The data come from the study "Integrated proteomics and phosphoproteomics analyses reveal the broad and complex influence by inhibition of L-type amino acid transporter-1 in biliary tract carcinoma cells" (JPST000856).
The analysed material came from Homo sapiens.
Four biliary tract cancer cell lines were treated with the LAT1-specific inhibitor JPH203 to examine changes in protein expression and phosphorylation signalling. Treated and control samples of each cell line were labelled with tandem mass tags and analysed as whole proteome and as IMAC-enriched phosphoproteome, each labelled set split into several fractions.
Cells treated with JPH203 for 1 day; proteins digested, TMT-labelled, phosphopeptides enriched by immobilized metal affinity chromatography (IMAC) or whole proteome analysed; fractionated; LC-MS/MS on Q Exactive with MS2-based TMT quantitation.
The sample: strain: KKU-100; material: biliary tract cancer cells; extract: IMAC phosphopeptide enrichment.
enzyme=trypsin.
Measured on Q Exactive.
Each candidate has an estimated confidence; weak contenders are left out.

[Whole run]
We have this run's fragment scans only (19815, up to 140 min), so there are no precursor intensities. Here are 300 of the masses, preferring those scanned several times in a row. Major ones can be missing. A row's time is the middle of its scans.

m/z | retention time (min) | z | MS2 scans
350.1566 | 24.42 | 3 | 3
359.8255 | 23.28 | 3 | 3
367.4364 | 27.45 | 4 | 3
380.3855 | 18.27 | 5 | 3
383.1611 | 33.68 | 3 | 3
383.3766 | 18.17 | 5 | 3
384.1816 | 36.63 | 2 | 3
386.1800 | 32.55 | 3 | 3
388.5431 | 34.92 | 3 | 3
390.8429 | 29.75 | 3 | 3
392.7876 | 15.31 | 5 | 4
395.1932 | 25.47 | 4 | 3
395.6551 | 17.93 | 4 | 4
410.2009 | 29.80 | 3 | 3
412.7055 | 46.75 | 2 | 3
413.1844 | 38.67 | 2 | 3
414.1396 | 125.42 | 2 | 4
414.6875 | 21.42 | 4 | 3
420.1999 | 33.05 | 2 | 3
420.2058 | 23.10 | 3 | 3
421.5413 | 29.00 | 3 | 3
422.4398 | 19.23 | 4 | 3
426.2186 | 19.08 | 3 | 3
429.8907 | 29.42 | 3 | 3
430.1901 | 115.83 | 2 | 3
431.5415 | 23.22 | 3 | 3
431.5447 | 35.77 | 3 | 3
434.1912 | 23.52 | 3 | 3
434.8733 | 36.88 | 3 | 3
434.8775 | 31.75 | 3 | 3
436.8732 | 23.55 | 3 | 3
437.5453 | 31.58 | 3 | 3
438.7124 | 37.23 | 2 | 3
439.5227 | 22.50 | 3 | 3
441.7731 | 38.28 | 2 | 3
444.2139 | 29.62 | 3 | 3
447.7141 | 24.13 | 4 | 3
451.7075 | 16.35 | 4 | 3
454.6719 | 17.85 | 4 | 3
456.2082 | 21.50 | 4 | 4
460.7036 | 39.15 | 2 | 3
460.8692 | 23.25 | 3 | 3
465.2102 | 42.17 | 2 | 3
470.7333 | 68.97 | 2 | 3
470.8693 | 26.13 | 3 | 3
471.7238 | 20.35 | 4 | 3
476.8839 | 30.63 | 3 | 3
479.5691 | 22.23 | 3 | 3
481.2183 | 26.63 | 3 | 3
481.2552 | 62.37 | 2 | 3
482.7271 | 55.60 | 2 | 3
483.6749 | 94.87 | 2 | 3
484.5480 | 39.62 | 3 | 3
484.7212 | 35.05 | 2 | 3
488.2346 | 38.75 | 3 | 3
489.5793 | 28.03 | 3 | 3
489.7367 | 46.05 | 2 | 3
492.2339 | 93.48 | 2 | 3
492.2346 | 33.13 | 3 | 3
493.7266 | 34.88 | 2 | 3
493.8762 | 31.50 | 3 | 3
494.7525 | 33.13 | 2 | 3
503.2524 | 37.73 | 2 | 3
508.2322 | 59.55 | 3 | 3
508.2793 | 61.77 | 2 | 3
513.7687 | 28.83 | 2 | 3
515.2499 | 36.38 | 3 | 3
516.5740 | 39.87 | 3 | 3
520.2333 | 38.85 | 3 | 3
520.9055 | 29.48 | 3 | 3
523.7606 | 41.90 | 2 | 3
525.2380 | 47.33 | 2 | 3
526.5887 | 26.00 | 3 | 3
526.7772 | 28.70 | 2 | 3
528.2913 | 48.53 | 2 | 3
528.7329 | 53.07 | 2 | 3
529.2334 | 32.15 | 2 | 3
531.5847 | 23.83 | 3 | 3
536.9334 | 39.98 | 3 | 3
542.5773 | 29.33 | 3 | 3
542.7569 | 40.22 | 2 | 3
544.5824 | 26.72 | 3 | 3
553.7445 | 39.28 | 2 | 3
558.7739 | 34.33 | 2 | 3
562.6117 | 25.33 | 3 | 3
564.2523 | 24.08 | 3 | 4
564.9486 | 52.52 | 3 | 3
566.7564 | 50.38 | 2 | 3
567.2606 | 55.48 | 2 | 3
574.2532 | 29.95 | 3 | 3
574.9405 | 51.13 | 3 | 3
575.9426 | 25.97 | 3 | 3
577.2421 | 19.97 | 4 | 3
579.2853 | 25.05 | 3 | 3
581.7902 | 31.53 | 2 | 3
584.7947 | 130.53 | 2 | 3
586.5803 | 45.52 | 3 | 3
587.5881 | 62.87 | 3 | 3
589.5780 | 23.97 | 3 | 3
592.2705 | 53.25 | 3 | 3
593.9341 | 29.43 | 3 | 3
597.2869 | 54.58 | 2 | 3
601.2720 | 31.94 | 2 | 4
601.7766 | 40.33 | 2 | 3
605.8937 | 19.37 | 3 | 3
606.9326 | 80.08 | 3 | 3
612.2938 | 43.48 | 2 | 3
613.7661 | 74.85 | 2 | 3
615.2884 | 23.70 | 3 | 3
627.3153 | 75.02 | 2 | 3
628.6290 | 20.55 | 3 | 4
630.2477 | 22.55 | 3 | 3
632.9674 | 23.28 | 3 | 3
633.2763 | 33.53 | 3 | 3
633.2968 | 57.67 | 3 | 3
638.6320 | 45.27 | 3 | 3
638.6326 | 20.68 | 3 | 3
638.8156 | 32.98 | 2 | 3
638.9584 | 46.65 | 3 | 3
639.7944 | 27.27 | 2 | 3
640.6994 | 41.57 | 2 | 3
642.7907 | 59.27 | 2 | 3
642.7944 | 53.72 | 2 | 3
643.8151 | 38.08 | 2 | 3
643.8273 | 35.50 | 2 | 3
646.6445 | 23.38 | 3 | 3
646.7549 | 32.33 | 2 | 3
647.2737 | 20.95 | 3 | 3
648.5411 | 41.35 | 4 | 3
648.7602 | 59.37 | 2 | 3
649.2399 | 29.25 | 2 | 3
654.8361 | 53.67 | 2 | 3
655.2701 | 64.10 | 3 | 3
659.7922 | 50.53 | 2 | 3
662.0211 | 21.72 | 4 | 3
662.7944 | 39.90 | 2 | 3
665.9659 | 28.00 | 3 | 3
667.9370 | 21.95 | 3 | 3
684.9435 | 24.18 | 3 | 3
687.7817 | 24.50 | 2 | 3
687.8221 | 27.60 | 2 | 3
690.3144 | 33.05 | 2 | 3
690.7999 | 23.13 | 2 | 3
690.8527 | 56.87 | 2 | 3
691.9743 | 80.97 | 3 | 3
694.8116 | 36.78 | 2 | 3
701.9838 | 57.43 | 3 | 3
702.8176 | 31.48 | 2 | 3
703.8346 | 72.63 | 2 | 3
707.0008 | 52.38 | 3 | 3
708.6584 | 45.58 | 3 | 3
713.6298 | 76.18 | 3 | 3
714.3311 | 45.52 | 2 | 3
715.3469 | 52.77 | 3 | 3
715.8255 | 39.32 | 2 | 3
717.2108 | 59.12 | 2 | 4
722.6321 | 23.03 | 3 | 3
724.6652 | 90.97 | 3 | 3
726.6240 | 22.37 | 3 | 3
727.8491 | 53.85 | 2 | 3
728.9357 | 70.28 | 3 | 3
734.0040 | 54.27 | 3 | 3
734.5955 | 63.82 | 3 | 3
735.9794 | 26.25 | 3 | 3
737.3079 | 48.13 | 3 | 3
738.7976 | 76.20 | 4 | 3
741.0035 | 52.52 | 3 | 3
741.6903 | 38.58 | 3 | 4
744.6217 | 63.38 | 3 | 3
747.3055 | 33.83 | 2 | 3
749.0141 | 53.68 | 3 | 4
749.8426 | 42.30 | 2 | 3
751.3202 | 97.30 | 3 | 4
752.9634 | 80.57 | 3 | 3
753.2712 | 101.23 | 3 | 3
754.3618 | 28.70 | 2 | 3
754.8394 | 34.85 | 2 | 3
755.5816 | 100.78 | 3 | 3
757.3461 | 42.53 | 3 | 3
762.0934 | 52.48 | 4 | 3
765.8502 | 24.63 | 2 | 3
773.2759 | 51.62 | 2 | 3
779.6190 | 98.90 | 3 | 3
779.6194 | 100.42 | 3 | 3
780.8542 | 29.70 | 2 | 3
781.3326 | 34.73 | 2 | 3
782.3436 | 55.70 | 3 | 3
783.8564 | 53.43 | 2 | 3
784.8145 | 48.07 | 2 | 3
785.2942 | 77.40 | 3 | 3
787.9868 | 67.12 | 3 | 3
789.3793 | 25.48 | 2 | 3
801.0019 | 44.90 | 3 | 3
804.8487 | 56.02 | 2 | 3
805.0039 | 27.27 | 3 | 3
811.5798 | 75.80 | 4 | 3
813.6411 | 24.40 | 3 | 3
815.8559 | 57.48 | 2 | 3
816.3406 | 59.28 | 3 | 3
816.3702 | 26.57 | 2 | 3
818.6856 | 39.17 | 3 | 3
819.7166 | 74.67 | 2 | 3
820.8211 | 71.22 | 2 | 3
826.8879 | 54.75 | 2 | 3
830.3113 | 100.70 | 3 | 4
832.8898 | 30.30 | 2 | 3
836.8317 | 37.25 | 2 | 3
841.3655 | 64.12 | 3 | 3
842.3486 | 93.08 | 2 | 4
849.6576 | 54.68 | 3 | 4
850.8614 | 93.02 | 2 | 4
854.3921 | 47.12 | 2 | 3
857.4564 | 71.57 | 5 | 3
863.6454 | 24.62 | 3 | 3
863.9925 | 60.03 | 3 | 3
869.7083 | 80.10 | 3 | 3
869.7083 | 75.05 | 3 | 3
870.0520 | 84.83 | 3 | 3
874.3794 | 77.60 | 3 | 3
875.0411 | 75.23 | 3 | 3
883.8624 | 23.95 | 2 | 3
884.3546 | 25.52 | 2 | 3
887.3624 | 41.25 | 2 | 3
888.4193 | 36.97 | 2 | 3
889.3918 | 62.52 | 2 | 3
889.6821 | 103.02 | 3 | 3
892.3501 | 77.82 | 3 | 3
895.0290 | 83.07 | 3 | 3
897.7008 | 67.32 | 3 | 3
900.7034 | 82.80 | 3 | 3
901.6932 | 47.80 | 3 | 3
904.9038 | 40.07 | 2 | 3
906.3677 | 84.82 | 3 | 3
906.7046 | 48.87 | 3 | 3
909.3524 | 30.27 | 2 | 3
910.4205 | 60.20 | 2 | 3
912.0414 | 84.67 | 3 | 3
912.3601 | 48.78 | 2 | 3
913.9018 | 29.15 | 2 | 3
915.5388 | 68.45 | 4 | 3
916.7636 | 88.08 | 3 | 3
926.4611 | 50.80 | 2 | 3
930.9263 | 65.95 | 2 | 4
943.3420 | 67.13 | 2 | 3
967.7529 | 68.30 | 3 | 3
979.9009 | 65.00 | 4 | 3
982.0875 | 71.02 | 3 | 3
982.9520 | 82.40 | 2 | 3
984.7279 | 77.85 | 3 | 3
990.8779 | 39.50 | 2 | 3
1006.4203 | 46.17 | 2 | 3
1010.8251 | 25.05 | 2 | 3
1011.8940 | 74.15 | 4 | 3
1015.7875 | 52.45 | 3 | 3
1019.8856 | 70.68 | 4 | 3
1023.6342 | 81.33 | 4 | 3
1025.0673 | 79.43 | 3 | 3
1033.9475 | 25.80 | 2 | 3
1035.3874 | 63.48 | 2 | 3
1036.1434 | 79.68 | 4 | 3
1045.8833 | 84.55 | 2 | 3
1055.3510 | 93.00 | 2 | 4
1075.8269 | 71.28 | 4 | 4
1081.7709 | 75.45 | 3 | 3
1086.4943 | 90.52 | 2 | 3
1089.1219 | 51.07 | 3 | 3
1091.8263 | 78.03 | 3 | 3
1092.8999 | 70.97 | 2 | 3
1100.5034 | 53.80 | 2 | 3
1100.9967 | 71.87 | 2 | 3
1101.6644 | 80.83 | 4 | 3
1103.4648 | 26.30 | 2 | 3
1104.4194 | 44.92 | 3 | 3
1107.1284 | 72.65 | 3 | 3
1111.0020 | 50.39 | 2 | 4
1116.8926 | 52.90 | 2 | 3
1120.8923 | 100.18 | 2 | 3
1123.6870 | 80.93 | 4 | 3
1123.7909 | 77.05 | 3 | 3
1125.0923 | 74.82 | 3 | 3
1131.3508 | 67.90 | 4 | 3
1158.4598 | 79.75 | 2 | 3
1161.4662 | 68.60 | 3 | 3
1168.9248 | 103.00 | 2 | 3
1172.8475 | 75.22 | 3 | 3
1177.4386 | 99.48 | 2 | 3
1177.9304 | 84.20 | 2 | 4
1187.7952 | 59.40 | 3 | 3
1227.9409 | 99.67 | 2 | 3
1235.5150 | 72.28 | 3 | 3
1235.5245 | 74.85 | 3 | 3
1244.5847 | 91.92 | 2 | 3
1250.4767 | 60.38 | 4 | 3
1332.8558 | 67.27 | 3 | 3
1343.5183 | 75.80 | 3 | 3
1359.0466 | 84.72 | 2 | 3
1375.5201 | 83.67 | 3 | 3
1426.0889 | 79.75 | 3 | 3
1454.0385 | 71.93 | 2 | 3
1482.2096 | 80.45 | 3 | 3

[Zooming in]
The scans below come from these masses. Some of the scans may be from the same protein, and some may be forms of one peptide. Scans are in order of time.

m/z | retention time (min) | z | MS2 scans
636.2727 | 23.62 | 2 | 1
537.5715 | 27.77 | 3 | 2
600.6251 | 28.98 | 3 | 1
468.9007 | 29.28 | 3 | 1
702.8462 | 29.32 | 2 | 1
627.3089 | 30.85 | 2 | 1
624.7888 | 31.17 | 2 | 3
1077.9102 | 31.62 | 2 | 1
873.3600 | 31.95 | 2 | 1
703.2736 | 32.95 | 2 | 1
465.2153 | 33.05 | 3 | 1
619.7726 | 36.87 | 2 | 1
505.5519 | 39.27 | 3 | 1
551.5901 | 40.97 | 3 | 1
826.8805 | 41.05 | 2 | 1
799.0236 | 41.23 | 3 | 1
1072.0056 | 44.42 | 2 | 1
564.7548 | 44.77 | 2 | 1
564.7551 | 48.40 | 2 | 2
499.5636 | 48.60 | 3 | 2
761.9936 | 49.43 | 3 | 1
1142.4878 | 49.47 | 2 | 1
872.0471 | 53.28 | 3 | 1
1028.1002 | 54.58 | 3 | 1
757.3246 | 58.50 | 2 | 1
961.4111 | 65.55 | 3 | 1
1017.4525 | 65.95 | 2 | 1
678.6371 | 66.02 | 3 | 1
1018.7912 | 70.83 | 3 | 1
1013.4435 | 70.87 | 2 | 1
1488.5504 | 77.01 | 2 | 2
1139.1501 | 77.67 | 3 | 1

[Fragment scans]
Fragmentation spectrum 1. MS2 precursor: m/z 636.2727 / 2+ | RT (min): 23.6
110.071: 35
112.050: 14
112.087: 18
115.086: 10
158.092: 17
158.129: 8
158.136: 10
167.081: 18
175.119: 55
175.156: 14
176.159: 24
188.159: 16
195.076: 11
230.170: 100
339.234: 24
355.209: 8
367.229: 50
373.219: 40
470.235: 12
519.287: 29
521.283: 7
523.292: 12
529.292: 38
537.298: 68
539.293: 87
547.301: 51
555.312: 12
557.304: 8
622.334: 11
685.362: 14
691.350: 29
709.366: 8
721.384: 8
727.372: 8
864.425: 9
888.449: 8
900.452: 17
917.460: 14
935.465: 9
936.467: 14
Matches: {"[TMT6plex]-HST[Phospho]PS[Phospho]PTR": "high, 85%", "[TMT6plex]-HST[Phospho]PSPT[Phospho]R": "very low, 10%"}
Same sequence; the site is what is uncertain.
Matched peaks for the first candidate: 110.071 imm H | 112.087 imm R-NH3 | 158.092 y1-NH3 | 175.119 y1 | 230.170 whole tag | 339.234 a1 | 355.209 y3-H2O | 367.229 b1 | 373.219 y3 | 537.298 b3-H3PO4 | 539.293 y5-H3PO4

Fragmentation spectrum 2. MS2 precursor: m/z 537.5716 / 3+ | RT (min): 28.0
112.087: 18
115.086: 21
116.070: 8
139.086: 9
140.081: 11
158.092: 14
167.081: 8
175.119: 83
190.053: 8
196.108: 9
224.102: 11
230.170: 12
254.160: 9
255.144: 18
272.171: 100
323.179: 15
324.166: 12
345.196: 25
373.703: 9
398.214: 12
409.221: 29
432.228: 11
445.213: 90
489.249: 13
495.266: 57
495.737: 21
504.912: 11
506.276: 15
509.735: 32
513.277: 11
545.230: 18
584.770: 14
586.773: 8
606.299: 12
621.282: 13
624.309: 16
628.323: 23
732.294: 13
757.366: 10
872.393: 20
Matches: {"[TMT6plex]-DSGREDEPGS[Phospho]PR": "very high, 99%"}
Matched peaks: 112.087 imm R-NH3 | 158.092 y1-NH3 | 175.119 y1 | 230.170 whole tag | 254.160 y2-H2O | 255.144 y2-NH3 | 272.171 y2 | 323.179 b4++ | 345.196 b1 | 398.214 y4-H3PO4 | 432.228 b2 | 445.213 b6++ | 489.249 b3 | 495.266 y5-H3PO4 | 504.912 precursor-H3PO4+++ | 509.735 b7++ | 584.770 y11-H3PO4++ | 586.773 b9++ | 621.282 b10-H3PO4++ | 624.309 y6-H3PO4 | 628.323 b4-NH3 | 757.366 b5-NH3 | 872.393 b6-NH3

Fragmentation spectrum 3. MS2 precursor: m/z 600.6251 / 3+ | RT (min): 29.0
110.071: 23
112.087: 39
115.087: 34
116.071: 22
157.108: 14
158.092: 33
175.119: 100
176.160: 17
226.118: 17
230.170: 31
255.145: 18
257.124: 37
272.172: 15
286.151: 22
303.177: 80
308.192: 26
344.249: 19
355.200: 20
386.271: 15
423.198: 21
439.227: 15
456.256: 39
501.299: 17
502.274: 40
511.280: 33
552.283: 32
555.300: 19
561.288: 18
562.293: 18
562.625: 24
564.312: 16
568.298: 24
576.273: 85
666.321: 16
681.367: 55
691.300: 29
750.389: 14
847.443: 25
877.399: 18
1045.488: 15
Matches: {"[TMT6plex]-RDRS[Phospho]VSVDSGEQR": "high, 90%", "[TMT6plex]-RDRSVS[Phospho]VDSGEQR": "very low, 5%"}
Same sequence; the site is what is uncertain.
Matched peaks for the first candidate: 112.087 imm R-NH3 | 157.108 y1-H2O | 158.092 y1-NH3 | 175.119 y1 | 230.170 whole tag | 286.151 y2-NH3 | 303.177 y2 | 386.271 b1 | 501.299 b2 | 576.273 y5 | 691.300 y6 | 877.399 y8 | 1045.488 y10-H3PO4

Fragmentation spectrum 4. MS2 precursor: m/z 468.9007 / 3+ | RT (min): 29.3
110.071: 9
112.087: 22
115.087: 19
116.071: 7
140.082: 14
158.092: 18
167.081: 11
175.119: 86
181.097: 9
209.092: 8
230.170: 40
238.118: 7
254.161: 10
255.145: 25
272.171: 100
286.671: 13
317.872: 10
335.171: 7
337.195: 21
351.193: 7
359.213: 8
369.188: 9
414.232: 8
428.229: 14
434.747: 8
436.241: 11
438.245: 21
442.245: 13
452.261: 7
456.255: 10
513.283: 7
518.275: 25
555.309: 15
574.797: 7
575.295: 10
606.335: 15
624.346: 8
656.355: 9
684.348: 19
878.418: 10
Matches: {"[TMT6plex]-EGREPGPT[Phospho]PR": "very high, 99%"}
Matched peaks: 112.087 imm R-NH3 | 158.092 y1-NH3 | 175.119 y1 | 230.170 whole tag | 254.161 y2-H2O | 255.145 y2-NH3 | 272.171 y2 | 286.671 b3++ | 351.193 b4++ | 359.213 b1 | 428.229 b6++ | 436.241 precursor-H3PO4+++ | 452.261 y4-H3PO4 | 518.275 b8-H3PO4++ | 555.309 b3-NH3 | 606.335 y6-H3PO4 | 684.348 b4-NH3

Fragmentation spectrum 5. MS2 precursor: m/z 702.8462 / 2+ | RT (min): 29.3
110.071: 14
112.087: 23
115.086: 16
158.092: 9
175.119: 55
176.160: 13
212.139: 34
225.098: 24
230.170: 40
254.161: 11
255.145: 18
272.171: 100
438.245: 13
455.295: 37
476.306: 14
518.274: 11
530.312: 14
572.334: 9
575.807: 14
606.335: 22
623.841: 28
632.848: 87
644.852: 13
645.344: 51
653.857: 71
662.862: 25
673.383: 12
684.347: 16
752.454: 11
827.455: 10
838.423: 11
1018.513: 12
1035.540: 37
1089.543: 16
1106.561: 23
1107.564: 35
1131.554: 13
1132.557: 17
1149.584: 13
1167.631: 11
Matches: {"[TMT6plex]-EGREPGPT[Phospho]PR": "high, 90%"}
Matched peaks: 112.087 imm R-NH3 | 158.092 y1-NH3 | 175.119 y1 | 230.170 whole tag | 254.161 y2-H2O | 255.145 y2-NH3 | 272.171 y2 | 518.274 b8-H3PO4++ | 572.334 b3 | 606.335 y6-H3PO4 | 653.857 precursor-H3PO4++ | 684.347 b4-NH3 | 838.423 b6-NH3 | 1035.540 b8-H3PO4

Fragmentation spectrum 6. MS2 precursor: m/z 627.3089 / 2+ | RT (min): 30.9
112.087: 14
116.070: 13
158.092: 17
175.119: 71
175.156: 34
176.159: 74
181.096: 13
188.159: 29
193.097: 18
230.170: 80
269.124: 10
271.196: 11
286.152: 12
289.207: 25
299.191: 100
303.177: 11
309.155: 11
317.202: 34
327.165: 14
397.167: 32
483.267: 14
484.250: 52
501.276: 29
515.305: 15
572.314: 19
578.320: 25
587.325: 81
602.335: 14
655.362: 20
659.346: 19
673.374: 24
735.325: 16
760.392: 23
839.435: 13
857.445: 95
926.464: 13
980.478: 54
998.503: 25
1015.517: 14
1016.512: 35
Matches: {"[TMT6plex]-S[Phospho]PTSAPTQR": "very high, 99%"}
Matched peaks: 112.087 imm R-NH3 | 158.092 y1-NH3 | 175.119 y1 | 230.170 whole tag | 286.152 y2-NH3 | 303.177 y2 | 309.155 PTQ-H2O internal | 327.165 PTQ internal | 397.167 b1 | 483.267 y4-H2O | 484.250 y4-NH3 | 501.276 y4 | 572.314 y5 | 578.320 precursor-H3PO4++ | 655.362 b5-H3PO4 | 659.346 y6 | 735.325 b5-H2O | 760.392 y7 | 839.435 y8-H2O | 857.445 y8

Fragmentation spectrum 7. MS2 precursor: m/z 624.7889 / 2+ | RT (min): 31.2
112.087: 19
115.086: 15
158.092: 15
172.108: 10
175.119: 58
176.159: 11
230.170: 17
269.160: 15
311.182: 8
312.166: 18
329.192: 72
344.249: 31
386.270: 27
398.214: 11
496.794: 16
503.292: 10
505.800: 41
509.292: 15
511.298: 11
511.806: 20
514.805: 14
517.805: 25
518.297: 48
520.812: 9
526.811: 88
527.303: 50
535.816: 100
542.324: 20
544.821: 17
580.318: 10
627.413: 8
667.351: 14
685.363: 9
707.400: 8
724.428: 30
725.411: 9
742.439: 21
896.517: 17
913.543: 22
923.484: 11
Matches: {"[TMT6plex]-RSS[Phospho]LS[Phospho]PGR": "moderate, 70%", "[TMT6plex]-RS[Phospho]SLS[Phospho]PGR": "very low, 25%"}
Same sequence; the site is what is uncertain.
Matched peaks for the first candidate: 112.087 imm R-NH3 | 158.092 y1-NH3 | 175.119 y1 | 230.170 whole tag | 311.182 y3-H2O | 312.166 y3-NH3 | 329.192 y3 | 386.270 b1 | 398.214 y4-H3PO4 | 511.298 y5-H3PO4 | 542.324 b3-H3PO4

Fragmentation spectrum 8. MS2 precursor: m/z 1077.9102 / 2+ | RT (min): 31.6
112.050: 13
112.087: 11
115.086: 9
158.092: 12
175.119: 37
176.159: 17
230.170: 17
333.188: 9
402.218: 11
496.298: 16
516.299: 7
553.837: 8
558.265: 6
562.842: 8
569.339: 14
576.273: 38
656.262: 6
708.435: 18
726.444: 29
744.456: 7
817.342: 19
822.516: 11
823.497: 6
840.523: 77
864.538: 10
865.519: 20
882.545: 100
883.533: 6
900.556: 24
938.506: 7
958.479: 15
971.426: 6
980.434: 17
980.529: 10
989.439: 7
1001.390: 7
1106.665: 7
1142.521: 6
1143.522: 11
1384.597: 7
Matches: {"[TMT6plex]-GDRGEVDS[Phospho]N[Deamidated]GS[Phospho]DGGEASR": "high, 85%"}
Matched peaks: 112.087 imm R-NH3 | 158.092 y1-NH3 | 175.119 y1 | 230.170 whole tag | 333.188 y3 | 402.218 b2 | 558.265 y6-H2O | 576.273 y6 | 817.342 y9-H3PO4 | 958.479 b7 | 1142.521 b9-H3PO4

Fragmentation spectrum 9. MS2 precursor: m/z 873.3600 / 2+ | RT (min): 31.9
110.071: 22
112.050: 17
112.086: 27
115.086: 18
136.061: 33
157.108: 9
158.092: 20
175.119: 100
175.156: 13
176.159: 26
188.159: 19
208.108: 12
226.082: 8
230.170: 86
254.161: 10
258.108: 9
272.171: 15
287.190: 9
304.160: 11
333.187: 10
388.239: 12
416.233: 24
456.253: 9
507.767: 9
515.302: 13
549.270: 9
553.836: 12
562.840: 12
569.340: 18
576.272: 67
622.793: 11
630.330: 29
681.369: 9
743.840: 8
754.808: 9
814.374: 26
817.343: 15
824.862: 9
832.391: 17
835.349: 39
Against scan 8, this peptide measures about 409.10 Da lighter. The peaks in common include scan 8's y1, y3 and y6.
Matches: {"[TMT6plex]-GEVDS[Phospho]NGSDGGEASR": "moderate, 75%", "[TMT6plex]-GEVDSNGS[Phospho]DGGEASR": "very low, 20%"}
Same sequence; the site is what is uncertain.
Matched peaks for the first candidate: 112.086 imm R-NH3 | 157.108 y1-H2O | 158.092 y1-NH3 | 175.119 y1 | 230.170 whole tag | 258.108 GEA internal | 287.190 b1 | 333.187 y3 | 388.239 a2 | 416.233 b2 | 515.302 b3 | 576.272 y6 | 630.330 b4 | 817.343 y9-H2O | 835.349 y9

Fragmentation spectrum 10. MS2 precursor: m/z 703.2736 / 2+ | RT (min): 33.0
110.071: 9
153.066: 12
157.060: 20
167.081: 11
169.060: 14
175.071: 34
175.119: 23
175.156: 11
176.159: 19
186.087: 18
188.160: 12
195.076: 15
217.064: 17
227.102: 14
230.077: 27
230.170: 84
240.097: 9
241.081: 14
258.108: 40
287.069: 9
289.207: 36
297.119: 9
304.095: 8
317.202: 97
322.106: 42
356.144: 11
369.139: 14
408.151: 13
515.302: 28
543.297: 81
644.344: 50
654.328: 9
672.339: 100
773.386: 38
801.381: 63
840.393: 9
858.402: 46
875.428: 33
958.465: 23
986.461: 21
Matches: {"[TMT6plex]-SPEEEGQM[Oxidation]S[Phospho]S": "moderate, 80%", "[TMT6plex]-SPEEEGQM[Oxidation]SS[Phospho]": "very low, 15%"}
Same sequence; the site is what is uncertain.
Matched peaks for the first candidate: 175.071 y2-H3PO4 | 186.087 GQ internal | 227.102 PE internal | 230.170 whole tag | 289.207 a1 | 317.202 b1 | 322.106 y3-H3PO4 | 356.144 PEE internal | 515.302 a3 | 543.297 b3 | 644.344 a4 | 654.328 b4-H2O | 672.339 b4 | 773.386 a5 | 801.381 b5 | 840.393 b6-H2O | 858.402 b6 | 958.465 a7 | 986.461 b7

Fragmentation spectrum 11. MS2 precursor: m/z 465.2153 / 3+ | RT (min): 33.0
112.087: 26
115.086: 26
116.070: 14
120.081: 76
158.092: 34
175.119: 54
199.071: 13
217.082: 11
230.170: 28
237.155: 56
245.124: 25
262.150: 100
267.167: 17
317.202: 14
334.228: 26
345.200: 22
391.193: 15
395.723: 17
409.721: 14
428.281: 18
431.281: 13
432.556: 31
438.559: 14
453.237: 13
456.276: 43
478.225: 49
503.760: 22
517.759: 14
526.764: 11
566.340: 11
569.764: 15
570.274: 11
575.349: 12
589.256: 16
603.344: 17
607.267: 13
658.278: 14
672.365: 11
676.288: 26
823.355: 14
Matches: {"[TMT6plex]-SRFS[Phospho]ESESR": "very high, 99%"}
Matched peaks: 112.087 imm R-NH3 | 120.081 imm F | 158.092 y1-NH3 | 175.119 y1 | 199.071 ES-H2O internal | 217.082 ES internal | 230.170 whole tag | 237.155 b2++ | 245.124 y2-NH3 | 262.150 y2 | 317.202 b1 | 345.200 b4-H3PO4++ | 391.193 y3 | 409.721 b5-H3PO4++ | 432.556 precursor-H3PO4+++ | 453.237 b6-H3PO4++ | 456.276 b2-NH3 | 478.225 y4 | 517.759 b7-H3PO4++ | 589.256 y5-H2O | 603.344 b3-NH3 | 607.267 y5 | 676.288 y6-H3PO4 | 823.355 y7-H3PO4

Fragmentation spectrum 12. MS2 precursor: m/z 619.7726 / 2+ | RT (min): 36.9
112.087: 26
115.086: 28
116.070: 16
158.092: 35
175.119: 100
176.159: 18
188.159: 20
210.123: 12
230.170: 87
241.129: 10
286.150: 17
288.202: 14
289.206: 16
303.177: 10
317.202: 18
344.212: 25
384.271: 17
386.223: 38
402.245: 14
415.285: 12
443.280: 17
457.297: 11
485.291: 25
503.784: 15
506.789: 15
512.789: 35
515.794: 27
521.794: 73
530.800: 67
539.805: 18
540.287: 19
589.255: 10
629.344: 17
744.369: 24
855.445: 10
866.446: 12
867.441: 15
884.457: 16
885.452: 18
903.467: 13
Matches: {"[TMT6plex]-SS[Phospho]VSS[Phospho]VGAR": "low, 55%", "[TMT6plex]-SS[Phospho]VS[Phospho]SVGAR": "low, 40%"}
Same sequence; the site is what is uncertain.
Matched peaks for the first candidate: 112.087 imm R-NH3 | 158.092 y1-NH3 | 175.119 y1 | 230.170 whole tag | 286.150 y3-NH3 | 289.206 a1 | 303.177 y3 | 317.202 b1 | 386.223 b2-H3PO4 | 402.245 y4 | 485.291 b3-H3PO4

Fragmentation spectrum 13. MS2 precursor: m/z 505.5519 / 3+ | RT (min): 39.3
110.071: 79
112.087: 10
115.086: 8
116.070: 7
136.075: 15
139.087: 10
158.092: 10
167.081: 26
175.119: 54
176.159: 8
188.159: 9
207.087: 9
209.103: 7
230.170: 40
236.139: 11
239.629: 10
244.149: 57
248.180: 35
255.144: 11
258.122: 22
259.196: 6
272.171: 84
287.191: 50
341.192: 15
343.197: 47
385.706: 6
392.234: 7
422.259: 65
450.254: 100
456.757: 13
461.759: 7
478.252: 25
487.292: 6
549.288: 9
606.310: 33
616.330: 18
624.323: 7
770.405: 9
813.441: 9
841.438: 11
Matches: {"[TMT6plex]-GYPS[Phospho]PGAHS[Phospho]PR": "very high, 99%"}
Matched peaks: 110.071 imm H | 112.087 imm R-NH3 | 136.075 imm Y | 158.092 y1-NH3 | 175.119 y1 | 209.103 AH internal | 230.170 whole tag | 239.629 y4-H3PO4++ | 255.144 y2-NH3 | 259.196 a1 | 272.171 y2 | 287.191 b1 | 341.192 y3-H3PO4 | 422.259 a2 | 450.254 b2 | 478.252 y4-H3PO4 | 549.288 y5-H3PO4 | 606.310 y6-H3PO4 | 616.330 b4-H3PO4 | 770.405 b6-H3PO4 | 841.438 b7-H3PO4

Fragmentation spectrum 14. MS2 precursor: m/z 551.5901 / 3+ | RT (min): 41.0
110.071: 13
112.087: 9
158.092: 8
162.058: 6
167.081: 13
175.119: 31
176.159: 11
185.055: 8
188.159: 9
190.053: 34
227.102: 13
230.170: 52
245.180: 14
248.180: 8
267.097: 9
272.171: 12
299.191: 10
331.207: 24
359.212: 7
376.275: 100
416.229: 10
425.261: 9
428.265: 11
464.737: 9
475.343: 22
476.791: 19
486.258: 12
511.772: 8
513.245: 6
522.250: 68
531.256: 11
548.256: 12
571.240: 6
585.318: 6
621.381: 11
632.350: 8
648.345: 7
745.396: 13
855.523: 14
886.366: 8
Matches: {"[Acetyl]-M[Oxidation]EGSAS[Phospho]PPEK[TMT6plex]PR": "moderate, 75%", "[Acetyl]-M[Oxidation]EGS[Phospho]ASPPEK[TMT6plex]PR": "very low, 10%"}
Same sequence; the site is what is uncertain.
Matched peaks for the first candidate: 112.087 imm R-NH3 | 158.092 y1-NH3 | 162.058 a1 | 175.119 y1 | 190.053 b1 | 230.170 whole tag | 272.171 y2 | 428.265 y5++ | 476.791 y6++ | 855.523 y5

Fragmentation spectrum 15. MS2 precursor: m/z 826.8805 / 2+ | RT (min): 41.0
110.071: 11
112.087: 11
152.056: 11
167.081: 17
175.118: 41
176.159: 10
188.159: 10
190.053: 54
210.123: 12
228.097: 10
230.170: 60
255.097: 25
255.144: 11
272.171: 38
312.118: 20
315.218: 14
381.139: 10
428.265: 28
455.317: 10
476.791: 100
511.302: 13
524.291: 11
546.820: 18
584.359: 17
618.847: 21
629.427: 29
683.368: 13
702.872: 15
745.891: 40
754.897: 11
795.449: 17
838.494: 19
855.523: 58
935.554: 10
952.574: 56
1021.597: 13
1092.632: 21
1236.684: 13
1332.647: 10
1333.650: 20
Matches: {"[Acetyl]-M[Oxidation]EGSAS[Phospho]PPEK[TMT6plex]PR": "very high, 99%"}
Matched peaks: 112.087 imm R-NH3 | 175.118 y1 | 190.053 b1 | 230.170 whole tag | 255.097 b2-CH4SO | 255.144 y2-NH3 | 272.171 y2 | 312.118 b3-CH4SO | 455.317 K[TMT6plex]P internal | 476.791 y6++ | 511.302 y7-H3PO4++ | 546.820 y8-H3PO4++ | 584.359 PEK[TMT6plex] internal | 618.847 y10-H3PO4++ | 629.427 y3 | 683.368 y11-H3PO4++ | 838.494 y5-NH3 | 855.523 y5 | 935.554 y6-NH3 | 952.574 y6 | 1021.597 y7-H3PO4 | 1092.632 y8-H3PO4 | 1236.684 y10-H3PO4

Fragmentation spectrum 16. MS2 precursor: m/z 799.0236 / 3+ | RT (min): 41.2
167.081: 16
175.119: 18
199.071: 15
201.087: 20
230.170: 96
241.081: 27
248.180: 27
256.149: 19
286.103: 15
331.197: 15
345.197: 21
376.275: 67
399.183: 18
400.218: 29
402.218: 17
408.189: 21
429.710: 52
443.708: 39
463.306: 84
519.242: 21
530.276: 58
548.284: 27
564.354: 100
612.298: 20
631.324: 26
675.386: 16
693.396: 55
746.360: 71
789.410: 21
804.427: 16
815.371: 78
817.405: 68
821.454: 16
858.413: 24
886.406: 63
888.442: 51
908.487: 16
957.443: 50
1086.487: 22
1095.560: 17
Matches: {"[TMT6plex]-DGQTDS[Phospho]AAEESSSQETSK[TMT6plex]": "very high, 99%"}
Matched peaks: 201.087 AE internal | 230.170 whole tag | 345.197 b1 | 376.275 y1 | 402.218 b2 | 463.306 y2 | 530.276 b3 | 564.354 y3 | 631.324 b4 | 675.386 y4-H2O | 693.396 y4 | 804.427 y5-NH3 | 815.371 b6-H3PO4 | 821.454 y5 | 886.406 b7-H3PO4 | 908.487 y6 | 957.443 b8-H3PO4 | 1086.487 b9-H3PO4

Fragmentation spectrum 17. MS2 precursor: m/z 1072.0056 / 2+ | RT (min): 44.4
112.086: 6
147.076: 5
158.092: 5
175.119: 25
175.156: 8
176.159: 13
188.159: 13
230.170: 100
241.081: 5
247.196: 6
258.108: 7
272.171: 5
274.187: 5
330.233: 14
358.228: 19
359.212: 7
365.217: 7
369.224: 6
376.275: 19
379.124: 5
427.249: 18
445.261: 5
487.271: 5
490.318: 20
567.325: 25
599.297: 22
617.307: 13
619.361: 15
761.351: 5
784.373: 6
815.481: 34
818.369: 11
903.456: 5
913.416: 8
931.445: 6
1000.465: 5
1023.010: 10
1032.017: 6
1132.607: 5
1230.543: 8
Matches: {"[TMT6plex]-QS[Phospho]GDGQESTEPVENK[TMT6plex]": "low, 55%", "[TMT6plex]-QSGDGQES[Phospho]TEPVENK[TMT6plex]": "very low, 30%", "[TMT6plex]-QSGDGQEST[Phospho]EPVENK[TMT6plex]": "very low, 10%"}
Same sequence; the site is what is uncertain.
Matched peaks for the first candidate: 230.170 whole tag | 330.233 a1 | 358.228 b1 | 376.275 y1 | 427.249 b2-H3PO4 | 490.318 y2 | 599.297 b4-H3PO4 | 619.361 y3 | 784.373 b6-H3PO4 | 815.481 y5 | 913.416 b7-H3PO4 | 1023.010 precursor-H3PO4++ | 1132.607 y8 | 1230.543 b10-H3PO4

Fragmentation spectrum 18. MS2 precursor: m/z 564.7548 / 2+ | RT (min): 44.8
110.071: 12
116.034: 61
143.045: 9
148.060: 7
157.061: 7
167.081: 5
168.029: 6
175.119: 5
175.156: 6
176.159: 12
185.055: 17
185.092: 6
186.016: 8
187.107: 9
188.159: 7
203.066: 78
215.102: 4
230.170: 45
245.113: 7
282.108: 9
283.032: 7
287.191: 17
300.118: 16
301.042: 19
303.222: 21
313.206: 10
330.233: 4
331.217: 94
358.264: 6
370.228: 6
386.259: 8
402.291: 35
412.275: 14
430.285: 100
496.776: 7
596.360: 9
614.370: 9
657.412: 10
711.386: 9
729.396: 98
Matches: {"[TMT6plex]-TVPSDVDS[Phospho]": "very high, 99%"}
Matched peaks: 167.081 PS-H2O internal | 185.092 PS internal | 186.016 y1 | 187.107 DV-CO internal | 203.066 y2-H3PO4 | 215.102 DV internal | 230.170 whole tag | 282.108 PSD-H2O internal | 283.032 y2-H2O | 300.118 PSD internal | 301.042 y2 | 303.222 a1 | 331.217 b1 | 402.291 a2 | 412.275 b2-H2O | 430.285 b2 | 596.360 b4-H2O | 614.370 b4 | 711.386 b5-H2O | 729.396 b5

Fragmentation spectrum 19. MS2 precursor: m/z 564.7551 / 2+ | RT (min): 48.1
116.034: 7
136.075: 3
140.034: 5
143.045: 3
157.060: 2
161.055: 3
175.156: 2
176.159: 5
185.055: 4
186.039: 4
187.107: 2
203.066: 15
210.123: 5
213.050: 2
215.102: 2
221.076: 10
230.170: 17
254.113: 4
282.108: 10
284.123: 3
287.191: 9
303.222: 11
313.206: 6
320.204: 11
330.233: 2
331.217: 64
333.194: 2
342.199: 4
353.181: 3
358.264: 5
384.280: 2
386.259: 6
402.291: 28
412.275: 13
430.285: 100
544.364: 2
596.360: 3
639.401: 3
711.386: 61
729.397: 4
Matches: {"[TMT6plex]-TVPS[Phospho]DVDS": "moderate, 80%", "[TMT6plex]-TVPSDVDS[Phospho]": "very low, 20%"}
Same sequence; the site is what is uncertain.
Matched peaks for the first candidate: 187.107 DV-CO internal | 203.066 y2-H2O | 215.102 DV internal | 221.076 y2 | 230.170 whole tag | 303.222 a1 | 331.217 b1 | 402.291 a2 | 412.275 b2-H2O | 430.285 b2 | 596.360 b4-H3PO4 | 711.386 b5-H3PO4

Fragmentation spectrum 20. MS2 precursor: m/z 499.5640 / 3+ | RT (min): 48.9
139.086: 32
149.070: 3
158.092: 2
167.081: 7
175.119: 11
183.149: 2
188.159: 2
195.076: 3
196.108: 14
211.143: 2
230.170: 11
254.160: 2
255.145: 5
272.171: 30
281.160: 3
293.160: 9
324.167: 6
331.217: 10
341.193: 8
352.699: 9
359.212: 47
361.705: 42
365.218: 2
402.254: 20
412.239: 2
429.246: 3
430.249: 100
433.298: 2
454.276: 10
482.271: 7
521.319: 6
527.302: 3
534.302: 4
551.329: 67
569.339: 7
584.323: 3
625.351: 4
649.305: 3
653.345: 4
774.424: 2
Matches: {"[TMT6plex]-EAPGS[Phospho]PPLS[Phospho]PR": "very high, 99%"}
Matched peaks: 158.092 y1-NH3 | 175.119 y1 | 183.149 PL-CO internal | 211.143 PL internal | 230.170 whole tag | 254.160 y2-H2O | 255.145 y2-NH3 | 272.171 y2 | 331.217 a1 | 341.193 y3-H3PO4 | 359.212 b1 | 402.254 a2 | 412.239 b2-H2O | 430.249 b2 | 454.276 y4-H3PO4 | 527.302 b3 | 551.329 y5-H3PO4 | 584.323 b4 | 649.305 y5 | 653.345 b5-H3PO4

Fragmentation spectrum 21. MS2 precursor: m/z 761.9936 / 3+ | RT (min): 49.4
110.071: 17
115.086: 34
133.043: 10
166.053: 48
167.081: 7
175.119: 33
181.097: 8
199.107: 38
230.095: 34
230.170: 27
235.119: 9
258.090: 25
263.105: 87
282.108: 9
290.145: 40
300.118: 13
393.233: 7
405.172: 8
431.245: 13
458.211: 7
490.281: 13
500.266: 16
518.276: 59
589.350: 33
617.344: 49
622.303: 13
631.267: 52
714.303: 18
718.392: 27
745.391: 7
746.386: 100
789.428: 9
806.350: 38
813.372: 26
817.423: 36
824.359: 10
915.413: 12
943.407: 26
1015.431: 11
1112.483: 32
Matches: {"[TMT6plex]-GGSSVEAPC[Carbamidomethyl]PSDVT[Phospho]PEDDR": "very high, 99%"}
Matched peaks: 133.043 imm C(cam) | 175.119 y1 | 230.095 PC[Carbamidomethyl]-CO internal | 230.170 whole tag | 258.090 PC[Carbamidomethyl] internal | 282.108 PSD-H2O internal | 290.145 y2 | 300.118 PSD internal | 405.172 y3 | 431.245 b3 | 490.281 a4 | 500.266 b4-H2O | 518.276 b4 | 589.350 a5 | 617.344 b5 | 631.267 y5 | 714.303 y6-H3PO4 | 718.392 a6 | 746.386 b6 | 789.428 a7 | 813.372 y7-H3PO4 | 817.423 b7 | 1015.431 y9-H3PO4 | 1112.483 y10-H3PO4

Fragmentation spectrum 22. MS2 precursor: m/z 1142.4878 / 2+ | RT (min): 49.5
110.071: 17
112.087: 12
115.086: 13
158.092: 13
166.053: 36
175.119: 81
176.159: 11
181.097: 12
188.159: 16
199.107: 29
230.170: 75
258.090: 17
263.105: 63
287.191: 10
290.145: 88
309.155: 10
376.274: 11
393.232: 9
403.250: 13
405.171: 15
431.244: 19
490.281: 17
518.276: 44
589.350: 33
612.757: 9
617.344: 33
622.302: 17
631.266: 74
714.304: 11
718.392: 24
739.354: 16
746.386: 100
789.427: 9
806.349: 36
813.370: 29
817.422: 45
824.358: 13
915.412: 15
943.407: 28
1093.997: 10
Same neutral mass as scan 21, at another charge and at about the same time. Recurring here: that scan's b4, b5, b6, b7, y1, y2, y3 and y5.
Matches: {"[TMT6plex]-GGSSVEAPC[Carbamidomethyl]PSDVT[Phospho]PEDDR": "very high, 99%"}
Matched peaks: 112.087 imm R-NH3 | 158.092 y1-NH3 | 175.119 y1 | 230.170 whole tag | 258.090 PC[Carbamidomethyl] internal | 287.191 b1 | 290.145 y2 | 403.250 a3 | 405.171 y3 | 431.244 b3 | 490.281 a4 | 518.276 b4 | 589.350 a5 | 617.344 b5 | 631.266 y5 | 714.304 y6-H3PO4 | 718.392 a6 | 746.386 b6 | 789.427 a7 | 813.370 y7-H3PO4 | 817.422 b7

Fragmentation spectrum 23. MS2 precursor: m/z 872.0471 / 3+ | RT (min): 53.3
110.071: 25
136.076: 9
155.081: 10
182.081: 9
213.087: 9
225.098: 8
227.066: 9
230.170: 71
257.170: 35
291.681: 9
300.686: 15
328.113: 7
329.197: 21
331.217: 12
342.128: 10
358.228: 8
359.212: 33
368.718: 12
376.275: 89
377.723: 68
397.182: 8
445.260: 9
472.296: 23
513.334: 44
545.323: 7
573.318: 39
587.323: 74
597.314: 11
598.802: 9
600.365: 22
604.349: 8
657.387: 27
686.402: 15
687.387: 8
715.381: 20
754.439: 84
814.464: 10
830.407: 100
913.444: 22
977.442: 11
Matches: {"[TMT6plex]-ELDQDM[Oxidation]VT[Phospho]EDEDDPGSHK[TMT6plex]": "very high, 99%"}
Matched peaks: 110.071 imm H | 155.081 PG internal | 213.087 DP internal | 225.098 SH internal | 230.170 whole tag | 257.170 y2++ | 291.681 y3-H2O++ | 300.686 y3++ | 328.113 DDP internal | 329.197 y4++ | 331.217 a1 | 359.212 b1 | 368.718 y5-H2O++ | 376.275 y1 | 377.723 y5++ | 472.296 b2 | 513.334 y2 | 587.323 b3 | 600.365 y3 | 657.387 y4 | 687.387 a4 | 715.381 b4 | 754.439 y5 | 830.407 b5 | 913.444 b6-CH4SO | 977.442 b6

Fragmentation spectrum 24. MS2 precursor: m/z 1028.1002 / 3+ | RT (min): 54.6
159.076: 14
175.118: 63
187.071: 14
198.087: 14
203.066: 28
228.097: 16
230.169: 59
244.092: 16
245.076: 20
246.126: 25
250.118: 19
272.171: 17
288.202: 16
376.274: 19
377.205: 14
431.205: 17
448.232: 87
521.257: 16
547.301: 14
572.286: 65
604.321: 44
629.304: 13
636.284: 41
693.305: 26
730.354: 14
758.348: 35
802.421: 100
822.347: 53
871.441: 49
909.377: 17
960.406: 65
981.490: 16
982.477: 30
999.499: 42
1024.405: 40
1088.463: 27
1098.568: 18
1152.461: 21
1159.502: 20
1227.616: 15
Matches: {"[TMT6plex]-M[Oxidation]GSDGESDQASGTSSDEVQS[Phospho]PTGVC[Carbamidomethyl]LR": "very high, 99%"}
Matched peaks: 159.076 AS internal | 175.118 y1 | 187.071 GE internal | 203.066 SD internal | 230.169 whole tag | 244.092 DQ internal | 245.076 DE internal | 288.202 y2 | 377.205 b1 | 431.205 y3-NH3 | 448.232 y3 | 521.257 b3 | 547.301 y4 | 572.286 b4-CH4SO | 604.321 y5 | 629.304 b5-CH4SO | 636.284 b4 | 693.305 b5 | 758.348 b6-CH4SO | 802.421 y7 | 822.347 b6 | 871.441 y8-H3PO4 | 909.377 b7 | 960.406 b8-CH4SO | 999.499 y9-H3PO4 | 1024.405 b8 | 1088.463 b9-CH4SO | 1098.568 y10-H3PO4 | 1152.461 b9 | 1159.502 b10-CH4SO | 1227.616 y11-H3PO4

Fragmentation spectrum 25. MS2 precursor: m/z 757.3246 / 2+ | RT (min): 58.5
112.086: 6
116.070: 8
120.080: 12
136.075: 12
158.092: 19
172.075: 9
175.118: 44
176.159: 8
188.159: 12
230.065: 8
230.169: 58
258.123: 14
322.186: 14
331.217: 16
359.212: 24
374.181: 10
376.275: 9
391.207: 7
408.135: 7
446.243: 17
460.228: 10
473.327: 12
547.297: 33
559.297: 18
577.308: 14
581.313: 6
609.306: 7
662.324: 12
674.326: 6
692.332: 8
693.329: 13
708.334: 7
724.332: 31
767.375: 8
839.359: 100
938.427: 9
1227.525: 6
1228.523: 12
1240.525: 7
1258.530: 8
Matches: {"[TMT6plex]-ESYDDVSS[Phospho]FR": "high, 95%", "[TMT6plex]-ESYDDVS[Phospho]SFR": "very low, 5%"}
Same sequence; the site is what is uncertain.
Matched peaks for the first candidate: 112.086 imm R-NH3 | 120.080 imm F | 136.075 imm Y | 158.092 y1-NH3 | 175.118 y1 | 230.169 whole tag | 322.186 y2 | 331.217 a1 | 359.212 b1 | 391.207 y3-H3PO4 | 446.243 b2 | 577.308 y5-H3PO4 | 581.313 a3 | 609.306 b3 | 692.332 y6-H3PO4 | 708.334 precursor-H3PO4++ | 724.332 b4 | 839.359 b5 | 938.427 b6

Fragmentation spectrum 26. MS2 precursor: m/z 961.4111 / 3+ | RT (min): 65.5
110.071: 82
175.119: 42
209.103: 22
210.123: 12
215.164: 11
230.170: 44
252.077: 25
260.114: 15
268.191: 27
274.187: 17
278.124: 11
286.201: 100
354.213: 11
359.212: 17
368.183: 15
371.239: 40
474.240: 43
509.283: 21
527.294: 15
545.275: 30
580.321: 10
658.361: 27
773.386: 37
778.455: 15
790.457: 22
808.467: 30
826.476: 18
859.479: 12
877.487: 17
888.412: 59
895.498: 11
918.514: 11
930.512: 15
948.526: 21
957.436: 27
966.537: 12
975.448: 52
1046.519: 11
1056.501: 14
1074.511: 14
Matches: {"[TMT6plex]-EDALDDSVSS[Phospho]SS[Phospho]VHASPLASS[Phospho]PVR": "very low, 15%", "[TMT6plex]-EDALDDSVSSS[Phospho]S[Phospho]VHASPLASS[Phospho]PVR": "very low, 15%", "[TMT6plex]-EDALDDSVSS[Phospho]S[Phospho]SVHASPLASS[Phospho]PVR": "very low, 10%", "[TMT6plex]-EDALDDSVSS[Phospho]SS[Phospho]VHAS[Phospho]PLASSPVR": "very low, 10%"}
Same sequence; the site is what is uncertain.
Matched peaks for the first candidate: 110.071 imm H | 175.119 y1 | 209.103 HA internal | 230.170 whole tag | 274.187 y2 | 354.213 y3-NH3 | 359.212 b1 | 371.239 y3 | 474.240 b2 | 527.294 y5-H3PO4 | 545.275 b3 | 658.361 b4 | 773.386 b5 | 808.467 y8-H3PO4 | 888.412 b6 | 895.498 y9-H3PO4 | 957.436 b7-H2O | 966.537 y10-H3PO4 | 975.448 b7 | 1046.519 a8 | 1056.501 b8-H2O | 1074.511 b8

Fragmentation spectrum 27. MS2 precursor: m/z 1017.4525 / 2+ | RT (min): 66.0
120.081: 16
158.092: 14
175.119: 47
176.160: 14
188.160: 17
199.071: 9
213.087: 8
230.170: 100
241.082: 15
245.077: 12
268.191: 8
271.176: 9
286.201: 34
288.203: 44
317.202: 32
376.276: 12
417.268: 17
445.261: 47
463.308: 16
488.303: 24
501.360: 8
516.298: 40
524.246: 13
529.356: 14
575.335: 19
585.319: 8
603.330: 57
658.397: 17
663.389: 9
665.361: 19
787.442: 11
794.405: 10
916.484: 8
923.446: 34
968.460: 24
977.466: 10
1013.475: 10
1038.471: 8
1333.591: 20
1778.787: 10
Matches: {"[TMT6plex]-SQASPS[Phospho]EDEETFELR": "very high, 99%"}
Matched peaks: 120.081 imm F | 158.092 y1-NH3 | 175.119 y1 | 230.170 whole tag | 245.077 ED internal | 271.176 y2-NH3 | 288.203 y2 | 317.202 b1 | 417.268 a2 | 445.261 b2 | 488.303 a3 | 516.298 b3 | 575.335 a4 | 585.319 b4-H2O | 603.330 b4 | 665.361 y5 | 794.405 y6 | 923.446 y7 | 968.460 precursor-H3PO4++ | 1013.475 b8-H3PO4 | 1038.471 y8 | 1333.591 y11-H3PO4

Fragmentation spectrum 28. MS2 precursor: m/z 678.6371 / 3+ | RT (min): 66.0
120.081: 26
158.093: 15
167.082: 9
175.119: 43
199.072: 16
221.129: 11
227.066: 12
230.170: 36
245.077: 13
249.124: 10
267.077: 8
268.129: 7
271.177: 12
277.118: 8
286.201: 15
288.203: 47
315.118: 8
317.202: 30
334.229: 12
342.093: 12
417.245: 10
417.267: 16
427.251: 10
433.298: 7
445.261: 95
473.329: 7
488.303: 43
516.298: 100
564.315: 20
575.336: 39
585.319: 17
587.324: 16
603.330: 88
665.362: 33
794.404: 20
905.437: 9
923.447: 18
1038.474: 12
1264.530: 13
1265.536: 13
Same neutral mass as scan 27, at another charge and at about the same time. Recurring here: that scan's b3, b4, y1, y2, y5, y6, y7 and y8.
Matches: {"[TMT6plex]-SQASPS[Phospho]EDEETFELR": "high, 95%"}
Matched peaks: 120.081 imm F | 158.093 y1-NH3 | 175.119 y1 | 221.129 TF-CO internal | 227.066 ED-H2O internal | 230.170 whole tag | 245.077 ED internal | 249.124 TF internal | 271.177 y2-NH3 | 277.118 FE internal | 288.203 y2 | 317.202 b1 | 417.245 y3 | 417.267 a2 | 427.251 b2-H2O | 445.261 b2 | 488.303 a3 | 516.298 b3 | 564.315 y4 | 575.336 a4 | 585.319 b4-H2O | 603.330 b4 | 665.362 y5 | 794.404 y6 | 905.437 y7-H2O | 923.447 y7 | 1038.474 y8

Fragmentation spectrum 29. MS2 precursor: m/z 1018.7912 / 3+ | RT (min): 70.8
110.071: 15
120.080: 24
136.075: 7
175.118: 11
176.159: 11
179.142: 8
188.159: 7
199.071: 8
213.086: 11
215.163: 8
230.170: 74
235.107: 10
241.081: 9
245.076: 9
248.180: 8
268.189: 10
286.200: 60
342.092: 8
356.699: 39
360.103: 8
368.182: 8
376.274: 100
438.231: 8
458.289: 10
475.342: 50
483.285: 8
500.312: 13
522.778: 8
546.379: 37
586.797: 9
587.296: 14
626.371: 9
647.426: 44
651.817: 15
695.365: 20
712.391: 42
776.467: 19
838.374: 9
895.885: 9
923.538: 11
Matches: {"[TMT6plex]-NRPDYVS[Phospho]EEEEDDEDFETAVK[TMT6plex]": "very high, 99%"}
Matched peaks: 120.080 imm F | 136.075 imm Y | 213.086 PD internal | 230.170 whole tag | 245.076 ED internal | 342.092 EDD-H2O internal | 356.699 b4++ | 360.103 EDD internal | 376.274 y1 | 438.231 b5++ | 475.342 y2 | 483.285 b2-NH3 | 500.312 b2 | 546.379 y3 | 586.797 b8-H3PO4++ | 647.426 y4 | 695.365 b4-NH3 | 712.391 b4 | 776.467 y5 | 923.538 y6

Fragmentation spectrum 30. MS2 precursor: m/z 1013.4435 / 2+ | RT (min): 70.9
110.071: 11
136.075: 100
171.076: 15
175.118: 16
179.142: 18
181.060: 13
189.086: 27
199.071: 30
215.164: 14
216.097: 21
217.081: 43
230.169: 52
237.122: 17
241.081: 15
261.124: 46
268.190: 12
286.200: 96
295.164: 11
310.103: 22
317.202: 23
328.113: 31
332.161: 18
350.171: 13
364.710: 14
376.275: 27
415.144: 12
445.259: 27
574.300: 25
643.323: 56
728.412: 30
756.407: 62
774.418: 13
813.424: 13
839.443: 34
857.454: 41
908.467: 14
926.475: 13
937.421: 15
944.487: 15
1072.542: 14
Matches: {"[TMT6plex]-SQES[Phospho]LTSQESEDTYL": "low, 60%", "[TMT6plex]-SQESLT[Phospho]SQESEDTYL": "very low, 15%", "[TMT6plex]-SQESLTS[Phospho]QESEDTYL": "very low, 5%"}
Same sequence; the site is what is uncertain.
Matched peaks for the first candidate: 136.075 imm Y | 230.169 whole tag | 295.164 y2 | 317.202 b1 | 445.259 b2 | 574.300 b3 | 643.323 b4-H3PO4 | 756.407 b5-H3PO4 | 857.454 b6-H3PO4 | 937.421 b6-H2O | 944.487 b7-H3PO4 | 1072.542 b8-H3PO4

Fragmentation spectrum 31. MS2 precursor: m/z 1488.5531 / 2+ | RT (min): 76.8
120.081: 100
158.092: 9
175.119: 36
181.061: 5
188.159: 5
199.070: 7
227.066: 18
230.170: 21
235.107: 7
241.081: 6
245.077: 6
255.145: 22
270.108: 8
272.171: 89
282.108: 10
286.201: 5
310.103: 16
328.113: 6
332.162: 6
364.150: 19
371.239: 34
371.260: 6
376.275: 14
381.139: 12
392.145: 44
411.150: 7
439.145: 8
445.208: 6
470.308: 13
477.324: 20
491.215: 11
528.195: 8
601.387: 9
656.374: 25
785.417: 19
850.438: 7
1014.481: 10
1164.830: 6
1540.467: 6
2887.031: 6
Matches: {"[Acetyl]-SDFVESEAEES[Phospho]EEEY[Phospho]NDEGEVVPR": "low, 50%", "[Acetyl]-SDFVES[Phospho]EAEES[Phospho]EEEYNDEGEVVPR": "very low, 25%", "[Acetyl]-SDFVES[Phospho]EAEESEEEY[Phospho]NDEGEVVPR": "very low, 15%"}
Same sequence; the site is what is uncertain.
Matched peaks for the first candidate: 120.081 imm F | 158.092 y1-NH3 | 175.119 y1 | 227.066 b2-H2O | 245.077 b2 | 255.145 y2-NH3 | 272.171 y2 | 364.150 a3 | 371.239 y3 | 392.145 b3 | 470.308 y4 | 491.215 b4 | 656.374 y6 | 785.417 y7 | 1014.481 y9

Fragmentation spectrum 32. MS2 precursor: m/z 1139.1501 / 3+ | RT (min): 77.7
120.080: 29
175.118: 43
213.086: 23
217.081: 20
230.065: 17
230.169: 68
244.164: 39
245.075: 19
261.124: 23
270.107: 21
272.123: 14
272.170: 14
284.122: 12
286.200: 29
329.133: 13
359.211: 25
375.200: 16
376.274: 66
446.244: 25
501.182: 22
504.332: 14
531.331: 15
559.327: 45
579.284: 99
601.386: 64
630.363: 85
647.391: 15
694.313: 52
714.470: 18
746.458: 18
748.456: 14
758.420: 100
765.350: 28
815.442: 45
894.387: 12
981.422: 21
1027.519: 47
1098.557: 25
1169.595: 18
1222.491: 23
Matches: {"[TMT6plex]-ESLAQGPDAAT[Phospho]T[Phospho]DELSSLGSDSEAN[Deamidated]GFAER": "high, 90%"}
Matched peaks: 120.080 imm F | 175.118 y1 | 213.086 PD internal | 217.081 SE internal | 230.169 whole tag | 245.075 DE internal | 270.107 GPD internal | 284.122 PDA internal | 359.211 b1 | 375.200 y3 | 446.244 b2 | 531.331 a3 | 559.327 b3 | 579.284 y5 | 630.363 b4 | 694.313 y6 | 758.420 b5 | 765.350 y7 | 815.442 b6 | 894.387 y8 | 981.422 y9 | 1027.519 b8 | 1098.557 b9 | 1169.595 b10 | 1222.491 y12-H2O

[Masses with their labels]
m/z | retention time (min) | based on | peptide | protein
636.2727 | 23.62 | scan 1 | [TMT6plex]-HST[Phospho]PS[Phospho]PTR (site uncertain) | RANBP2
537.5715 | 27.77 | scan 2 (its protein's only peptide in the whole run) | [TMT6plex]-DSGREDEPGS[Phospho]PR | TUSC1 (rests on one peptide)
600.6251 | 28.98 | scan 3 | [TMT6plex]-RDRS[Phospho]VSVDSGEQR (site uncertain) | BCL9L
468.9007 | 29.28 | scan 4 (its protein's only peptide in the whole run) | [TMT6plex]-EGREPGPT[Phospho]PR | SLC4A2 (rests on one peptide)
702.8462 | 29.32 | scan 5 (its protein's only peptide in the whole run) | [TMT6plex]-EGREPGPT[Phospho]PR | SLC4A2 (rests on one peptide)
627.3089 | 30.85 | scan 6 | [TMT6plex]-S[Phospho]PTSAPTQR | TNS2
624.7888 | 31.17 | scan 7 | [TMT6plex]-RSS[Phospho]LS[Phospho]PGR (site uncertain) | DDX23
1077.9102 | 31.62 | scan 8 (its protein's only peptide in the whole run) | [TMT6plex]-GDRGEVDS[Phospho]N[Deamidated]GS[Phospho]DGGEASR | KDM3B (rests on one peptide)
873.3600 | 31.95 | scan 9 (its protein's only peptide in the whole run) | [TMT6plex]-GEVDS[Phospho]NGSDGGEASR (site uncertain) | KDM3B (rests on one peptide)
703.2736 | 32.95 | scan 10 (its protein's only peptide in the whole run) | [TMT6plex]-SPEEEGQM[Oxidation]S[Phospho]S (site uncertain) | SRSF8 (rests on one peptide)
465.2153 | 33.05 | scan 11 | [TMT6plex]-SRFS[Phospho]ESESR | KIAA1671
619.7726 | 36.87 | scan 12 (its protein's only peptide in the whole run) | [TMT6plex]-SS[Phospho]VSS[Phospho]VGAR (site uncertain) | FRMD8 (or a close relative) (rests on one peptide)
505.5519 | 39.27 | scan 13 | [TMT6plex]-GYPS[Phospho]PGAHS[Phospho]PR | TNS2
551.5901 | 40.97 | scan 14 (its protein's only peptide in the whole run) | [Acetyl]-M[Oxidation]EGSAS[Phospho]PPEK[TMT6plex]PR (site uncertain) | SLC46A1 (rests on one peptide)
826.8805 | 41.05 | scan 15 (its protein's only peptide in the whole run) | [Acetyl]-M[Oxidation]EGSAS[Phospho]PPEK[TMT6plex]PR | SLC46A1 (rests on one peptide)
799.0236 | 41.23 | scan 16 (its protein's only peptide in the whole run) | [TMT6plex]-DGQTDS[Phospho]AAEESSSQETSK[TMT6plex] | BRPF1 (rests on one peptide)
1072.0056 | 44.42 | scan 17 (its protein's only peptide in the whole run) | [TMT6plex]-QS[Phospho]GDGQESTEPVENK[TMT6plex] (site uncertain) | CASC3 (rests on one peptide)
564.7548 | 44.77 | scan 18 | [TMT6plex]-TVPSDVDS[Phospho] | REEP4
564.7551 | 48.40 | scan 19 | [TMT6plex]-TVPS[Phospho]DVDS (site uncertain) | REEP4
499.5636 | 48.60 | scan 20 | [TMT6plex]-EAPGS[Phospho]PPLS[Phospho]PR | BCL9L
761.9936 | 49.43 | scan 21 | [TMT6plex]-GGSSVEAPC[Carbamidomethyl]PSDVT[Phospho]PEDDR | KIAA1671
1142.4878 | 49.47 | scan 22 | [TMT6plex]-GGSSVEAPC[Carbamidomethyl]PSDVT[Phospho]PEDDR | KIAA1671
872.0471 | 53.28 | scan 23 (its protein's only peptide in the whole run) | [TMT6plex]-ELDQDM[Oxidation]VT[Phospho]EDEDDPGSHK[TMT6plex] | BAZ1A (rests on one peptide)
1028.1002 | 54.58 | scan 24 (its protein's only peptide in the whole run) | [TMT6plex]-M[Oxidation]GSDGESDQASGTSSDEVQS[Phospho]PTGVC[Carbamidomethyl]LR | CDK17 (rests on one peptide)
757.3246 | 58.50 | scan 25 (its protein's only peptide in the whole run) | [TMT6plex]-ESYDDVSS[Phospho]FR (site uncertain) | EBNA1BP2 (rests on one peptide)
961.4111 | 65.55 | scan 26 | [TMT6plex]-EDALDDSVSS[Phospho]SS[Phospho]VHASPLASS[Phospho]PVR (only a guess) | RANBP2 (or a close relative), if the peptide is right
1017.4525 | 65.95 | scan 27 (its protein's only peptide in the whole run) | [TMT6plex]-SQASPS[Phospho]EDEETFELR | TNFAIP1 (rests on one peptide)
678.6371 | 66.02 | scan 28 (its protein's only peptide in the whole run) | [TMT6plex]-SQASPS[Phospho]EDEETFELR | TNFAIP1 (rests on one peptide)
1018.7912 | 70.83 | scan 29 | [TMT6plex]-NRPDYVS[Phospho]EEEEDDEDFETAVK[TMT6plex] | RANBP2
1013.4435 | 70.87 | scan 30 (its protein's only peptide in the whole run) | [TMT6plex]-SQES[Phospho]LTSQESEDTYL (site uncertain) | TBC1D10A (rests on one peptide)
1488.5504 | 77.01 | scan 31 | [Acetyl]-SDFVESEAEES[Phospho]EEEY[Phospho]NDEGEVVPR (site uncertain) | SUPT6H
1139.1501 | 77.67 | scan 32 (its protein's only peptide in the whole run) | [TMT6plex]-ESLAQGPDAAT[Phospho]T[Phospho]DELSSLGSDSEAN[Deamidated]GFAER | TBC1D10A (rests on one peptide)

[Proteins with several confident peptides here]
- Scans 1 and 29: 2 peptides of E3 SUMO-protein ligase RanBP2 (RANBP2, P49792). These scans cover residues 777-784 and 2662-2682 of its 3224 residues. Scan 26 may belong here too.
- Scans 3 and 20: 2 peptides of B-cell CLL/lymphoma 9-like protein (BCL9L, Q86UU0). These scans cover residues 17-27 and 113-125 of its 1499 residues.
- Scans 6 and 13: 2 peptides of Tensin-2 (TNS2, Q63HR2). These scans cover residues 817-827 and 931-939 of its 1409 residues.
- Scans 8 and 9: 2 peptides of Lysine-specific demethylase 3B (KDM3B, Q7LBC6). These scans cover residues 304-321 of its 1761 residues.
- Scans 11, 21 and 22: 2 peptides of Uncharacterized protein KIAA1671 (KIAA1671, Q9BY89). These scans cover residues 587-605 and 1666-1674 of its 1806 residues.
- Scans 30 and 32: 2 peptides of TBC1 domain family member 10A (TBC1D10A, Q9BXI6). These scans cover residues 24-53 and 494-508 of its 508 residues.